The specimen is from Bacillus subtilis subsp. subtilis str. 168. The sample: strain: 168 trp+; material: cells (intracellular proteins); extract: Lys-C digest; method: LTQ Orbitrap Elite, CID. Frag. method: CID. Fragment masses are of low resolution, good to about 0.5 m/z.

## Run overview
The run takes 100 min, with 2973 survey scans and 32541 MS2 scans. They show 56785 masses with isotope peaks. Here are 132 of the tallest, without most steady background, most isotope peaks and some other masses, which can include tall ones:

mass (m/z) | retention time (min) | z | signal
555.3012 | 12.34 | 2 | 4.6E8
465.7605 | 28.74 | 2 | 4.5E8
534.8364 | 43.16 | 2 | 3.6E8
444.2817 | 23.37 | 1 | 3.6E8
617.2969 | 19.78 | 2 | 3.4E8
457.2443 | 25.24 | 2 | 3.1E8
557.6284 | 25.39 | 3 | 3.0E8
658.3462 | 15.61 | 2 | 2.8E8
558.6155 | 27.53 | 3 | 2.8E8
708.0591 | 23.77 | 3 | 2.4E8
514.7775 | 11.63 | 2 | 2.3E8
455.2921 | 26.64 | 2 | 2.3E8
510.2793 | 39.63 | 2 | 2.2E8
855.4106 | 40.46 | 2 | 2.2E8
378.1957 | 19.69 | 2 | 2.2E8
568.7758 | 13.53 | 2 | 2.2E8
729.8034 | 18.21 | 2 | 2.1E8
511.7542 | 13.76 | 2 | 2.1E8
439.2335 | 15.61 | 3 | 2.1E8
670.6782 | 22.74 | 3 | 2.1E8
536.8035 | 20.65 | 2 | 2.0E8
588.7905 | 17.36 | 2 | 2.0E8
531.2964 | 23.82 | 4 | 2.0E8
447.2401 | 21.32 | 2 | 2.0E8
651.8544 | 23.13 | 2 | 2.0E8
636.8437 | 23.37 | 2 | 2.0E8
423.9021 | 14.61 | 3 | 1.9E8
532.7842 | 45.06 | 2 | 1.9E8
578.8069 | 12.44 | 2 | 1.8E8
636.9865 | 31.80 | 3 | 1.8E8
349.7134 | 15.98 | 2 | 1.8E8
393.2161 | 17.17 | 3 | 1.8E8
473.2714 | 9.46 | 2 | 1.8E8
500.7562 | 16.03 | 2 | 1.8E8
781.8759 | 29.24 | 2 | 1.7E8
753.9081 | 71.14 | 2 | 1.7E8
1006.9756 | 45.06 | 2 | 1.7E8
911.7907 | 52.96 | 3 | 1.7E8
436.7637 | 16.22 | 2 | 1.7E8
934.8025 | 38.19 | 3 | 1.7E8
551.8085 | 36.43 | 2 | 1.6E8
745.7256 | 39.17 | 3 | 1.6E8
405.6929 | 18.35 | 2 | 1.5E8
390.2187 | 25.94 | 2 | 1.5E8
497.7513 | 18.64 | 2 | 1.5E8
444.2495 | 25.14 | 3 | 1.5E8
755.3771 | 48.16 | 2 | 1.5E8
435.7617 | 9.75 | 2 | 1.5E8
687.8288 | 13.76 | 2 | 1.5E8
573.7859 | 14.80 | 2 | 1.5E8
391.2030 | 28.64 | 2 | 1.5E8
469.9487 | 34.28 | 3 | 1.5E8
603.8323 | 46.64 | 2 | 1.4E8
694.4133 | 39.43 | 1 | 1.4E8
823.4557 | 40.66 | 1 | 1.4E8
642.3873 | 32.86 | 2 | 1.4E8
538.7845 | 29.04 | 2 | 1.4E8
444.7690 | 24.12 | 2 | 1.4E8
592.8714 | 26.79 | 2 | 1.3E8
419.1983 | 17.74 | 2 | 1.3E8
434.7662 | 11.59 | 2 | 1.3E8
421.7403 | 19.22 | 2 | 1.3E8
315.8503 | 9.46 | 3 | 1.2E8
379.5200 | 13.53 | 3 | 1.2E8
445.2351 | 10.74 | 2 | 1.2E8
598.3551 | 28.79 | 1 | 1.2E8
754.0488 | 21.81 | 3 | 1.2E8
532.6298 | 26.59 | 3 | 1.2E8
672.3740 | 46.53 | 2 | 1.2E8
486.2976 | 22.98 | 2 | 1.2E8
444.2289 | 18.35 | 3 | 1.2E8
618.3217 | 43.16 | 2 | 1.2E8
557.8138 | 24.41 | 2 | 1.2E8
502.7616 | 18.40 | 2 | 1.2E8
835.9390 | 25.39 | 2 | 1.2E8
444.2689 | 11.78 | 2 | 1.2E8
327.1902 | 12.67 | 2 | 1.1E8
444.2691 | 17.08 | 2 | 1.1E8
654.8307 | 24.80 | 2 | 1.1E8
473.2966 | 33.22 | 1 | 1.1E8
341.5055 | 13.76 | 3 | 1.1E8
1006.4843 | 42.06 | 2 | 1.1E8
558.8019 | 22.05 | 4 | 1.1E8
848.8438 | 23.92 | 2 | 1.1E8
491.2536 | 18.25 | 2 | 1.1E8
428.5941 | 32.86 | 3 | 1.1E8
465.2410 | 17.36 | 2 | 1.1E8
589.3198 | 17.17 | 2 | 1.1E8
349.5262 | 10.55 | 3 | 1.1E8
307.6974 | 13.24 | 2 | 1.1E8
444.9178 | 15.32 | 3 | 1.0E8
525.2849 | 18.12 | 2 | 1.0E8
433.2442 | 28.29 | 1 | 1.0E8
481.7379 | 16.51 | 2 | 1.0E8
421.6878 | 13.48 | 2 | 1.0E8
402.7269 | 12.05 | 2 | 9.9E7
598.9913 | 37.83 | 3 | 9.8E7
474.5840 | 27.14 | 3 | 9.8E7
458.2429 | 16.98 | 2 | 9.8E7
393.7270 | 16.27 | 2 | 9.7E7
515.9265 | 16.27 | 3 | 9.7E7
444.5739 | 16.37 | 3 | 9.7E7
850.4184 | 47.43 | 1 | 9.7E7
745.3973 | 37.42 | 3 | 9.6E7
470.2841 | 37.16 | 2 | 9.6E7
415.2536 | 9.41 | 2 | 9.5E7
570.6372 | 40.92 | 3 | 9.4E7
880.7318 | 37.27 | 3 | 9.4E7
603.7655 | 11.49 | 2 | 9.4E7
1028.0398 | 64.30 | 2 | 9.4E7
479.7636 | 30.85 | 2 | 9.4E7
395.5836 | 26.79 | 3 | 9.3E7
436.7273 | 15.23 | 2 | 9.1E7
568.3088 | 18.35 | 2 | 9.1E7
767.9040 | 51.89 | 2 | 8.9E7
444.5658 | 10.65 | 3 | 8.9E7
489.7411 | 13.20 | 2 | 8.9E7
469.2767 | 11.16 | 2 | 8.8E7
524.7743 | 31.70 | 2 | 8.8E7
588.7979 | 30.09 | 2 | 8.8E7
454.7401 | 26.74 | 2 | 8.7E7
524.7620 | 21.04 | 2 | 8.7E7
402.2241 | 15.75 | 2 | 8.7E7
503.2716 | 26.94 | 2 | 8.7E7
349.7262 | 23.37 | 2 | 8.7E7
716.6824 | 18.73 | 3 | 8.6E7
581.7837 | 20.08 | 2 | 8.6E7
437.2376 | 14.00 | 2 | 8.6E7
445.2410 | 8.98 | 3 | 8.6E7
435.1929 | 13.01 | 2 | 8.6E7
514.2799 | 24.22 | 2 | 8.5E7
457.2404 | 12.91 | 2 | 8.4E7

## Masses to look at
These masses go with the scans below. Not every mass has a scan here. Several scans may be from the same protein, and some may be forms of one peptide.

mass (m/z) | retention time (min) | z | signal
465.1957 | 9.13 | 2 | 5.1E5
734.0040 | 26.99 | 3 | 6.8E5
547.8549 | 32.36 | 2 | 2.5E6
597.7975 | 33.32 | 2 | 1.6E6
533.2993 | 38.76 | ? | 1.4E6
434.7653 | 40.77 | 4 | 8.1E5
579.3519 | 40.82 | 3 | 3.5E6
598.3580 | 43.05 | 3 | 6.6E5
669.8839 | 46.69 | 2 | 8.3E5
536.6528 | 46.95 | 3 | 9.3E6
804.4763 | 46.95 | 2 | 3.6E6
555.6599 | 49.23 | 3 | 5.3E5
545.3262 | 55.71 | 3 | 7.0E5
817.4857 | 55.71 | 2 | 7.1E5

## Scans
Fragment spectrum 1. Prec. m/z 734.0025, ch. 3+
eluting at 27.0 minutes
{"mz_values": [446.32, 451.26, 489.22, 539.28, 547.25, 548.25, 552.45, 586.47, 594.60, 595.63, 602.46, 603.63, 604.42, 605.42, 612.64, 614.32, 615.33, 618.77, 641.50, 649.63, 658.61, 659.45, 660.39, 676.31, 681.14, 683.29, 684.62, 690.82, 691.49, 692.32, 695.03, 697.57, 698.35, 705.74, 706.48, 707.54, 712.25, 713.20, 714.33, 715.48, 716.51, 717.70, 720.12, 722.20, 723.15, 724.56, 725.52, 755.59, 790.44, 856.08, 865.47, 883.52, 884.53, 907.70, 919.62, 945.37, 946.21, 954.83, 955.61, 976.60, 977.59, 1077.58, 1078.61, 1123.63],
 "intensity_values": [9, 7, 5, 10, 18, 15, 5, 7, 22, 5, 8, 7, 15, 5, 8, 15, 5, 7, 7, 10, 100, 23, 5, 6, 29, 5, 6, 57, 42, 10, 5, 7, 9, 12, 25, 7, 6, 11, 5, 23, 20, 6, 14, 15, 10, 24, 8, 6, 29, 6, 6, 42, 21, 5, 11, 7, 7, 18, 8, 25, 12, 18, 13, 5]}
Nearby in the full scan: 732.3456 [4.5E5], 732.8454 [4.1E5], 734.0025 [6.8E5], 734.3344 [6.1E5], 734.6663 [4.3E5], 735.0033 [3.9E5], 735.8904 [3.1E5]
Leading candidate: YKPNMTC[Carbamidomethyl]Q[Deamidated]VTGEVSDDNLK
ID confidence: 0.55
Runners-up: YKPN[Deamidated]MTC[Carbamidomethyl]QVTGEVSDDNLK - 0.35
Too few site-determining ions to place the modification firmly.
Peak labels (first sequence):
- y(5), 604.42
- y(6), 691.49
- y(7), 790.44
- y(8), 919.62
- y(9), 976.60
- y(10), 1077.58
- y(10)(2+), 539.28
- b(9), 1123.63
- b(11)(2+), 641.50
- b(13)(2+), 755.59
- y(5)-H2O, 586.47
- y(13)-H2O(2+), 724.56
- y(5) isotope, 605.42
- y(6) isotope, 692.32
- y(9) isotope, 977.59
- y(10) isotope, 1078.61

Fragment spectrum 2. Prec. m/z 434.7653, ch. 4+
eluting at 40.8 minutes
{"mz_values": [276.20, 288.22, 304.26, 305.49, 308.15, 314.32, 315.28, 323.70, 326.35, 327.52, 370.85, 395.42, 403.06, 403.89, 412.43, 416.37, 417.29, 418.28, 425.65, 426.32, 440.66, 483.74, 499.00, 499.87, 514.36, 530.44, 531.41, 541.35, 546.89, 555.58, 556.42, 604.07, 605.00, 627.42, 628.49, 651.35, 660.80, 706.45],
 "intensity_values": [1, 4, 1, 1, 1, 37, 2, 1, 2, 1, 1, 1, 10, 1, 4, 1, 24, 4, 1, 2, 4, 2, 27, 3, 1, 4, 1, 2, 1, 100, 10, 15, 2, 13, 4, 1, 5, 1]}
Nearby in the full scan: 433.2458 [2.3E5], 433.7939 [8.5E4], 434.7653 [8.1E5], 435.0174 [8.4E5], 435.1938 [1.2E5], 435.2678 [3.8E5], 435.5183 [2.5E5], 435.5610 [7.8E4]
Leading candidate: KVDELGRVVIPIELR
ID confidence: 0.90
Runners-up: n/a
Peak labels:
- y(2), 288.22
- y(3), 417.29
- y(4), 530.44
- y(5), 627.42
- y(5)(2+), 314.32
- b(9)(2+), 499.00
- b(10)(2+), 555.58
- b(11)(2+), 604.07
- b(11)(3+), 403.06
- y(3) isotope, 418.28
- y(4) isotope, 531.41
- y(5) isotope, 628.49

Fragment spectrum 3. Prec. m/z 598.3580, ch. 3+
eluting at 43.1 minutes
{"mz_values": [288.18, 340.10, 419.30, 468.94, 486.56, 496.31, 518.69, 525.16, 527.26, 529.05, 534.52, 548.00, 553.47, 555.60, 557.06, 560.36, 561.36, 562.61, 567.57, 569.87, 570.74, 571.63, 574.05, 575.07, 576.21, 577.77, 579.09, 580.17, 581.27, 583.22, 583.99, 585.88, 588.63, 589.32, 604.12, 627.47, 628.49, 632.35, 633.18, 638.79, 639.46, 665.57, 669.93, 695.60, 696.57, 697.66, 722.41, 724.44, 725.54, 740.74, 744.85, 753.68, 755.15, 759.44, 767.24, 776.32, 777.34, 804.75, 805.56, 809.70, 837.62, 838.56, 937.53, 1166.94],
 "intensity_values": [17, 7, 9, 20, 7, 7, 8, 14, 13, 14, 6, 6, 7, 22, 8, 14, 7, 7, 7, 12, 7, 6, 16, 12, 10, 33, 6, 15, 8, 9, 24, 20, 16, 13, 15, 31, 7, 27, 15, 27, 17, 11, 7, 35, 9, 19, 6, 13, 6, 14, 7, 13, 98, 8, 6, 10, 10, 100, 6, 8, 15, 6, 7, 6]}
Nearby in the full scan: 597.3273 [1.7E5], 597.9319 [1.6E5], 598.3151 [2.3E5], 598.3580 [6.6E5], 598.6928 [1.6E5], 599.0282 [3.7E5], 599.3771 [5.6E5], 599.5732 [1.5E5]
Compared with scan 2, the neutral mass is about 57.02 Da heavier. Recurring here: scan 2's y(2) and y(5). Moved by the same mass, divided by the ion's charge: scan 2's b(9)(2+) to 527.26, b(10)(2+) to 583.99, b(11)(2+) to 632.35.
Leading candidate: [Carbamidomethyl]-KVDELGRVVIPIELR
ID confidence: 0.70
Runners-up: K[Carbamidomethyl]VDELGRVVIPIELR - 0.20
Too few site-determining ions to place the modification firmly.
Peak labels (first sequence):
- y(2), 288.18
- y(5), 627.47
- y(9)(2+), 548.00
- y(12)(2+), 697.66
- y(13)(2+), 755.15
- y(14)(2+), 804.75
- b(9)(2+), 527.26
- b(10)(2+), 583.99
- b(11)(2+), 632.35
- b(13)(2+), 753.68
- y(6)-H2O, 722.41
- y(10)-H2O(2+), 567.57
- b(7)-H2O(2+), 419.30
- b(8)-NH3, 937.53
- b(8)-H2O(2+), 468.94
- y(5) isotope, 628.49

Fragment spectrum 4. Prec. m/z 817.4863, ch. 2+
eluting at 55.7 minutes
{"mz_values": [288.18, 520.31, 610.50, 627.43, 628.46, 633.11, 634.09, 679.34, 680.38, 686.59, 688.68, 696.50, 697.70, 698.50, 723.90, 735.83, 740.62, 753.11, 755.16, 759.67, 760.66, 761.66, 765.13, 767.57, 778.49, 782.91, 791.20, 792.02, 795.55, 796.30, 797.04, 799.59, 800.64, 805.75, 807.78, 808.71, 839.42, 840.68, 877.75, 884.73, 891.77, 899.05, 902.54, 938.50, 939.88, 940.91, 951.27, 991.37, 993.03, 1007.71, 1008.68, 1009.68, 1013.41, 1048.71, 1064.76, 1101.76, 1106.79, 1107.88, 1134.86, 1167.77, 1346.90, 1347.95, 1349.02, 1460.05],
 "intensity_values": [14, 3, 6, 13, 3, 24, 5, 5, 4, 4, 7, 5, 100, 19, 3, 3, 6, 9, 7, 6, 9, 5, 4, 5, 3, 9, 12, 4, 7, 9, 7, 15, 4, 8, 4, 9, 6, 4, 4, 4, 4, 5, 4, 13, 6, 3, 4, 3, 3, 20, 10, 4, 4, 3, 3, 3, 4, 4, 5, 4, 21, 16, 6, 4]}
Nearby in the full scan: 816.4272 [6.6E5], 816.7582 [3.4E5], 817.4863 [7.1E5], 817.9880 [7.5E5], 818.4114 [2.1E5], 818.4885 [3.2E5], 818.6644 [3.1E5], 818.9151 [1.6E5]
Leading candidate: [Delta:H(2)C(2)]-VDELGRVVIPIELR
ID confidence: 0.85
Runners-up: n/a
Peak labels:
- y(2), 288.18
- y(5), 627.43
- y(6), 740.62
- y(8), 938.50
- y(11)(2+), 633.11
- y(12)(2+), 697.70
- y(13)(2+), 755.16
- b(6), 696.50
- b(7), 795.55
- b(9), 1007.71
- b(12), 1346.90
- b(13), 1460.05
- y(5)-NH3, 610.50
- y(10)-NH3, 1134.86
- b(6)-NH3, 679.34
- b(7)-NH3, 778.49
- a(7), 767.57
- p-H2O(2+), 808.71
- y(5) isotope, 628.46
- b(9) isotope, 1008.68
- b(12) isotope, 1347.95

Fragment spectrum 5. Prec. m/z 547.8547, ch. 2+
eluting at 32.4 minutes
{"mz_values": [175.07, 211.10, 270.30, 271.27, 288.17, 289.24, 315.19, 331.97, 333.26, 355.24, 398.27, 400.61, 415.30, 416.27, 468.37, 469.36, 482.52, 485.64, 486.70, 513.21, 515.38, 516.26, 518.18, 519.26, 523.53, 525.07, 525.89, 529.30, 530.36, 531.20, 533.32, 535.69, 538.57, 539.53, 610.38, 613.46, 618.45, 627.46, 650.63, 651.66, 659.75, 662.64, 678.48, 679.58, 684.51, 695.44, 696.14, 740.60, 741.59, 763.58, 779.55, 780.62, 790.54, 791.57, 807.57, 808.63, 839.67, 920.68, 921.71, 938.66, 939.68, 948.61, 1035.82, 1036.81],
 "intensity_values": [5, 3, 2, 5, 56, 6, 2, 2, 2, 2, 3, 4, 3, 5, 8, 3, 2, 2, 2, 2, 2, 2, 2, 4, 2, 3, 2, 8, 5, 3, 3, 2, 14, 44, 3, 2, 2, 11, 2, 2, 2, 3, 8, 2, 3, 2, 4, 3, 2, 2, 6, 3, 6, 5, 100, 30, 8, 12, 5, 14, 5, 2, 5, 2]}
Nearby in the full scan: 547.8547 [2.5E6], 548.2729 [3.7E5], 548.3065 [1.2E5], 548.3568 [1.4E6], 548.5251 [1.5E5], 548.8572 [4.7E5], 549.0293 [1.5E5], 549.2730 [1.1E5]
Relative to scan 4, the neutral mass is about 539.26 Da lighter. Recurring here: that scan's y(2), y(5), y(6) and y(8). Shifted by that mass: that scan's b(9) to 468.37 (b(4) here), b(12) to 807.57 (b(7) here), b(13) to 920.68 (b(8) here).
Leading candidate: RVVIPIELR
ID confidence: 0.99
Runners-up: n/a
Peak labels:
- y(1), 175.07
- y(2), 288.17
- y(5), 627.46
- y(6), 740.60
- y(7), 839.67
- y(8), 938.66
- b(3), 355.24
- b(4), 468.37
- b(6), 678.48
- b(7), 807.57
- b(8), 920.68
- y(2)-NH3, 271.27
- y(5)-NH3, 610.38
- b(7)-NH3, 790.54
- a(7), 779.55
- p-H2O(2+), 538.57
- b(4) isotope, 469.36
- b(6) isotope, 679.58
- b(7) isotope, 808.63
- y(8) isotope, 939.68

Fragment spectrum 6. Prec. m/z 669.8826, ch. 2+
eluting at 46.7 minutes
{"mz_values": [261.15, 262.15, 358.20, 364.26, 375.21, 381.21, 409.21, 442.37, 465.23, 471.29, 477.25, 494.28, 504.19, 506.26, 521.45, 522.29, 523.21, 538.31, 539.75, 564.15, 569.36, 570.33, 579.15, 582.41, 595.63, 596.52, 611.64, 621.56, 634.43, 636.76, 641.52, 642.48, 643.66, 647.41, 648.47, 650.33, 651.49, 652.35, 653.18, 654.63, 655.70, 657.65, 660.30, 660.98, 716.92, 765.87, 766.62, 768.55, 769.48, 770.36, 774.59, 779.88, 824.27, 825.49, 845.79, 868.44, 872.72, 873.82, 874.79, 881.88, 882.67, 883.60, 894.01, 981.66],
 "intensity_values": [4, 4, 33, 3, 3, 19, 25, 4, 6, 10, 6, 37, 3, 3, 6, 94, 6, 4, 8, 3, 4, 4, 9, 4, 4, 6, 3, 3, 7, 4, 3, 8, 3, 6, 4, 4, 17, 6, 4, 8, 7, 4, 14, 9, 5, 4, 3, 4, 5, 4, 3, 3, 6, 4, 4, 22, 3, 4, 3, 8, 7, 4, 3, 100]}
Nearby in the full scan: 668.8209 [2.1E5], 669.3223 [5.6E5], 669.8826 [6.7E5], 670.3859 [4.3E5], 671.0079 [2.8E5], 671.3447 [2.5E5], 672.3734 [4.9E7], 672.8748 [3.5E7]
Leading candidate: VDELGRVVIPIE
ID confidence: 0.99
Runners-up: n/a
Peak labels:
- y(2), 261.15
- y(3), 358.20
- y(4), 471.29
- y(5), 570.33
- b(7), 769.48
- b(8), 868.44
- b(9), 981.66
- b(10)(2+), 539.75
- y(6)-H2O, 651.49
- p-H2O(2+), 660.98

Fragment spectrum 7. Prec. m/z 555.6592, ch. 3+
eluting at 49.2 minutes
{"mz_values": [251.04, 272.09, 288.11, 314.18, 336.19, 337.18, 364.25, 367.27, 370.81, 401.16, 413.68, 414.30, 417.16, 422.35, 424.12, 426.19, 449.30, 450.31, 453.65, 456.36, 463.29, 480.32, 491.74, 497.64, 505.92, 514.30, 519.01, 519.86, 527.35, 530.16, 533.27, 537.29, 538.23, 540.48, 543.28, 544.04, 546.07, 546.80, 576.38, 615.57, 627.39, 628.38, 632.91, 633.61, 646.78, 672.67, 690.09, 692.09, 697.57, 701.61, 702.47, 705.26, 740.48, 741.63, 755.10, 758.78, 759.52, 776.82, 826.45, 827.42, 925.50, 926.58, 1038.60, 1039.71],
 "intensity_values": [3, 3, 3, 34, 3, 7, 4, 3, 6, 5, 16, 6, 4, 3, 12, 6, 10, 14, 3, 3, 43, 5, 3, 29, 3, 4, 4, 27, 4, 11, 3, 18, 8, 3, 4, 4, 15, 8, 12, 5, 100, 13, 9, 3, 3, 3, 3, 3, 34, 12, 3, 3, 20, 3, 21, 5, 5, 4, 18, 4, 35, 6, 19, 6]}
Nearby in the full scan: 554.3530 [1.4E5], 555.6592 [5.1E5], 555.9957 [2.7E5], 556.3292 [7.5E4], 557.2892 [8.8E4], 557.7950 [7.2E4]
Against scan 4, this peptide measures about 31.00 Da heavier. Shared peaks include that scan's y(2), y(5), y(6), y(11)(2+), y(12)(2+) and y(13)(2+). Shifted by that mass: that scan's b(7) to 826.45, b(9) to 1038.60.
Leading candidate: [Carbamidomethyl]-VDELGRVVIPIELR
ID confidence: 0.85
Runners-up: n/a
Peak labels:
- y(2), 288.11
- y(3), 417.16
- y(5), 627.39
- y(5)(2+), 314.18
- y(6), 740.48
- y(10)(2+), 576.38
- y(11)(2+), 632.91
- y(12)(2+), 697.57
- y(13)(2+), 755.10
- b(2), 272.09
- b(3), 401.16
- b(4), 514.30
- b(7), 826.45
- b(7)(2+), 413.68
- b(8), 925.50
- b(8)(2+), 463.29
- b(9), 1038.60
- b(9)(2+), 519.86
- y(5) isotope, 628.38
- y(6) isotope, 741.63
- b(7) isotope, 827.42
- b(8) isotope, 926.58
- b(9) isotope, 1039.71

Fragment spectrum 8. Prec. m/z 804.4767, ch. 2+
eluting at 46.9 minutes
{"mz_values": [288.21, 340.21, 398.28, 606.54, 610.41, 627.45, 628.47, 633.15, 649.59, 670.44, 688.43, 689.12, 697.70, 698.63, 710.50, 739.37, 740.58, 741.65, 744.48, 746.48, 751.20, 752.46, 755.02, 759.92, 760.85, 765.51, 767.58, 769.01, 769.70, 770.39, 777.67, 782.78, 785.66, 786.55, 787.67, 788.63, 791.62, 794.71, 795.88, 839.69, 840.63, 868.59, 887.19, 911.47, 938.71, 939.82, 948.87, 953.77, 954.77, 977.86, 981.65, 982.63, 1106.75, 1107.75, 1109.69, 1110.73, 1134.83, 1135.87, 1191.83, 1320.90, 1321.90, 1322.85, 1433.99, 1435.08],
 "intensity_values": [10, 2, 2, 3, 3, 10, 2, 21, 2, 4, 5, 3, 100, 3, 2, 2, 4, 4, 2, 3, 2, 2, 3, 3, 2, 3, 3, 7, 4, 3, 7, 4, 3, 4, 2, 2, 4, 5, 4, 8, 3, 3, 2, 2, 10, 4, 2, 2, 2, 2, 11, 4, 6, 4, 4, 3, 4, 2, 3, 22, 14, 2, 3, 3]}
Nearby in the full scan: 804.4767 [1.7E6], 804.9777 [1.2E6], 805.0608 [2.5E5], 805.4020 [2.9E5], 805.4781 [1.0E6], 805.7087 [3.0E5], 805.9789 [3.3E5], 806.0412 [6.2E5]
Relative to scan 7, the neutral mass is about 57.02 Da lighter. The peaks in common include that scan's y(2), y(5), y(6), y(11)(2+), y(12)(2+) and y(13)(2+). Moved by the same mass: that scan's b(7) to 769.70, b(8) to 868.59, b(9) to 981.65.
Leading candidate: VDELGRVVIPIELR
ID confidence: 0.99
Runners-up: n/a
Peak labels:
- y(2), 288.21
- y(5), 627.45
- y(6), 740.58
- y(7), 839.69
- y(8), 938.71
- y(11)(2+), 633.15
- y(12)(2+), 697.70
- y(13)(2+), 755.02
- b(6), 670.44
- b(7), 769.70
- b(8), 868.59
- b(9), 981.65
- b(11), 1191.83
- b(12), 1320.90
- b(13), 1433.99
- y(5)-NH3, 610.41
- y(10)-NH3, 1134.83
- b(7)-NH3, 752.46
- a(9), 953.77
- y(5) isotope, 628.47
- y(8) isotope, 939.82
- b(9) isotope, 982.63
- y(10)-NH3 isotope, 1135.87
- b(12) isotope, 1321.90
- b(13) isotope, 1435.08

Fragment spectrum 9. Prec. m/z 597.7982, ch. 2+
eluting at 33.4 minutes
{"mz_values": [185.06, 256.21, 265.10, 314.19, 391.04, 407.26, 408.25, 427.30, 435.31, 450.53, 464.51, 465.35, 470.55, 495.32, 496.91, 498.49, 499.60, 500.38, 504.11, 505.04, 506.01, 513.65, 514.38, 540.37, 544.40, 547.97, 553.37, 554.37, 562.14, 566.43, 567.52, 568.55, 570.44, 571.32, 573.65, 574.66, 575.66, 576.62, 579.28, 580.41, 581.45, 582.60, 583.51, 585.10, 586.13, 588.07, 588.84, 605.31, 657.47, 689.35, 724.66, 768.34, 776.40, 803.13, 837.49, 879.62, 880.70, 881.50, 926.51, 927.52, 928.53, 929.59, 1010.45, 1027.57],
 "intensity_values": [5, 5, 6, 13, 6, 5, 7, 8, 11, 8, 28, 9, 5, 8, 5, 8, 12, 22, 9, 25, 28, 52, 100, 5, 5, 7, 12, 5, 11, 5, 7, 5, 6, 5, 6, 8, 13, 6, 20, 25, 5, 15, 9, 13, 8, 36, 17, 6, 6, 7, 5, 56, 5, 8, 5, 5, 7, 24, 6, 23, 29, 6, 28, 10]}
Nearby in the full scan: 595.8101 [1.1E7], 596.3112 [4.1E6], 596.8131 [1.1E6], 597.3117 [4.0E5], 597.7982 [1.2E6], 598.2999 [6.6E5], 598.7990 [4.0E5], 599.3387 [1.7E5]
Leading candidate: ALEIYVDDEK
ID confidence: 0.99
Runners-up: n/a
Peak labels:
- y(3), 391.04
- y(5), 605.31
- y(6), 768.34
- y(7), 881.50
- y(8), 1010.45
- y(8)(2+), 506.01
- b(2), 185.06
- b(3), 314.19
- b(4), 427.30
- b(6), 689.35
- y(9)-H2O(2+), 553.37
- a(7), 776.40

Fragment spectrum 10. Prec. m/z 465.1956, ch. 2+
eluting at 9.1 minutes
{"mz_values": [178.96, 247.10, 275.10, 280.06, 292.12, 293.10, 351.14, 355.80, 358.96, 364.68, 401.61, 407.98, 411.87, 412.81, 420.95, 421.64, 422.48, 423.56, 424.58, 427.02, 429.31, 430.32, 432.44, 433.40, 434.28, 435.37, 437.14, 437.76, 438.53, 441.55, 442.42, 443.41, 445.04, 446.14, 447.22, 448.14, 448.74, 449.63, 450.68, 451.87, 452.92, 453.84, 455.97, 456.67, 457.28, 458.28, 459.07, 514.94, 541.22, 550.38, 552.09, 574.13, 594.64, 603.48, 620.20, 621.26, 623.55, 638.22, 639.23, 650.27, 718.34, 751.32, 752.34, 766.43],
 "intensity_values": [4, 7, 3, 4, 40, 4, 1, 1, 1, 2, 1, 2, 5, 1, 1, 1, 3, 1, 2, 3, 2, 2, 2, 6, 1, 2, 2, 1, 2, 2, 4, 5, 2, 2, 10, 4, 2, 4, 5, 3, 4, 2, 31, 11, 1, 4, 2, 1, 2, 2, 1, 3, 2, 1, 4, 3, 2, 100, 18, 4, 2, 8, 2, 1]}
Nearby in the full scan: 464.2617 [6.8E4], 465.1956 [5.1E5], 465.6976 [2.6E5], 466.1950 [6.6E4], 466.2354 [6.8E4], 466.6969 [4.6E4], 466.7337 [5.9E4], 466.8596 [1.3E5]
Leading candidate: YKPNM[Oxidation]TC[Carbamidomethyl]
ID confidence: 0.99
Runners-up: n/a
Peak labels:
- y(1), 178.96
- y(2), 280.06
- y(3), 427.02
- y(5), 638.22
- b(2), 292.12
- b(5), 650.27
- b(6), 751.32
- y(5)-H2O, 620.20
- b(2)-NH3, 275.10
- p-H2O(2+), 455.97
- y(5) isotope, 639.23
- b(6) isotope, 752.34

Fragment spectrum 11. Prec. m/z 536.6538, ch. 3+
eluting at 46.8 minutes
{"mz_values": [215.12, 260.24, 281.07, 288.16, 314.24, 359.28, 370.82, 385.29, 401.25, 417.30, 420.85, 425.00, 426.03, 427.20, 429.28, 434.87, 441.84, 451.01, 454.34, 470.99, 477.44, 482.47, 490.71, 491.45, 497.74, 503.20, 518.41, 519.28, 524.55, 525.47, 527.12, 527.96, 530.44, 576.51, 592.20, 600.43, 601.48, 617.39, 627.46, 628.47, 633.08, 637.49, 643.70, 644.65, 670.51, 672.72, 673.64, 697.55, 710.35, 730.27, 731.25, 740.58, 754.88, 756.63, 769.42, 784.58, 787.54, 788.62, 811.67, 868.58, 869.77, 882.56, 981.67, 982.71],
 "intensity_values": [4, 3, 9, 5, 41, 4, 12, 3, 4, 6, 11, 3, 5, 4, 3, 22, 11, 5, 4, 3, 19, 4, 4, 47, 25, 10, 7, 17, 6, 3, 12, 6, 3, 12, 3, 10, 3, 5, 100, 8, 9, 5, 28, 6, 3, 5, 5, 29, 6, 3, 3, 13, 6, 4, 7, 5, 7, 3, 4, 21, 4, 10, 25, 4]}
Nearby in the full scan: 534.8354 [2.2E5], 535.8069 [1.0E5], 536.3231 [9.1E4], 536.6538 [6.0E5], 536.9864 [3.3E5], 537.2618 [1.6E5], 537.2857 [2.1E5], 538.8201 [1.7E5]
The same neutral mass as scan 8, at another charge and at about the same time. The peaks in common include scan 8's b(7), b(8), b(9), y(2), y(5), y(6), y(11)(2+) and y(12)(2+).
Leading candidate: VDELGRVVIPIELR
ID confidence: 0.99
Runners-up: n/a
Peak labels:
- y(2), 288.16
- y(3), 417.30
- y(4), 530.44
- y(5), 627.46
- y(5)(2+), 314.24
- y(6), 740.58
- y(6)(2+), 370.82
- y(10)(2+), 576.51
- y(11)(2+), 633.08
- y(12)(2+), 697.55
- b(2), 215.12
- b(6), 670.51
- b(7), 769.42
- b(7)(2+), 385.29
- b(8), 868.58
- b(8)(2+), 434.87
- b(9), 981.67
- b(9)(2+), 491.45
- y(5) isotope, 628.47
- b(8) isotope, 869.77
- b(9) isotope, 982.71

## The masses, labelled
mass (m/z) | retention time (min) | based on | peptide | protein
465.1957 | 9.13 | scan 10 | YKPNM[Oxidation]TC[Carbamidomethyl] | abrB
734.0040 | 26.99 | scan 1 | YKPNMTC[Carbamidomethyl]Q[Deamidated]VTGEVSDDNLK (site uncertain) | abrB
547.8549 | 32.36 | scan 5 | RVVIPIELR | abrB
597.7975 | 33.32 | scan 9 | ALEIYVDDEK | abrB
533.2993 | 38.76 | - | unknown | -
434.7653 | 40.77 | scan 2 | KVDELGRVVIPIELR | abrB
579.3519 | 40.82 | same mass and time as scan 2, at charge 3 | KVDELGRVVIPIELR | abrB
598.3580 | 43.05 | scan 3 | [Carbamidomethyl]-KVDELGRVVIPIELR (site uncertain) | abrB
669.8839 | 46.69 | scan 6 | VDELGRVVIPIE | abrB
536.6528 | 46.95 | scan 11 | VDELGRVVIPIELR | abrB
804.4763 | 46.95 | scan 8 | VDELGRVVIPIELR | abrB
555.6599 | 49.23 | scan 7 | [Carbamidomethyl]-VDELGRVVIPIELR | abrB
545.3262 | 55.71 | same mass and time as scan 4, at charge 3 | [Delta:H(2)C(2)]-VDELGRVVIPIELR | abrB
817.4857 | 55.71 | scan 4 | [Delta:H(2)C(2)]-VDELGRVVIPIELR | abrB

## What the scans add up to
- Scans 1, 2, 3, 4, 5, 6, 7, 8, 9, 10 and 11: 7 peptides of Transition state regulatory protein AbrB (abrB, P08874). These scans cover residues 11-25, 35-44 and 50-68 of its 96 residues.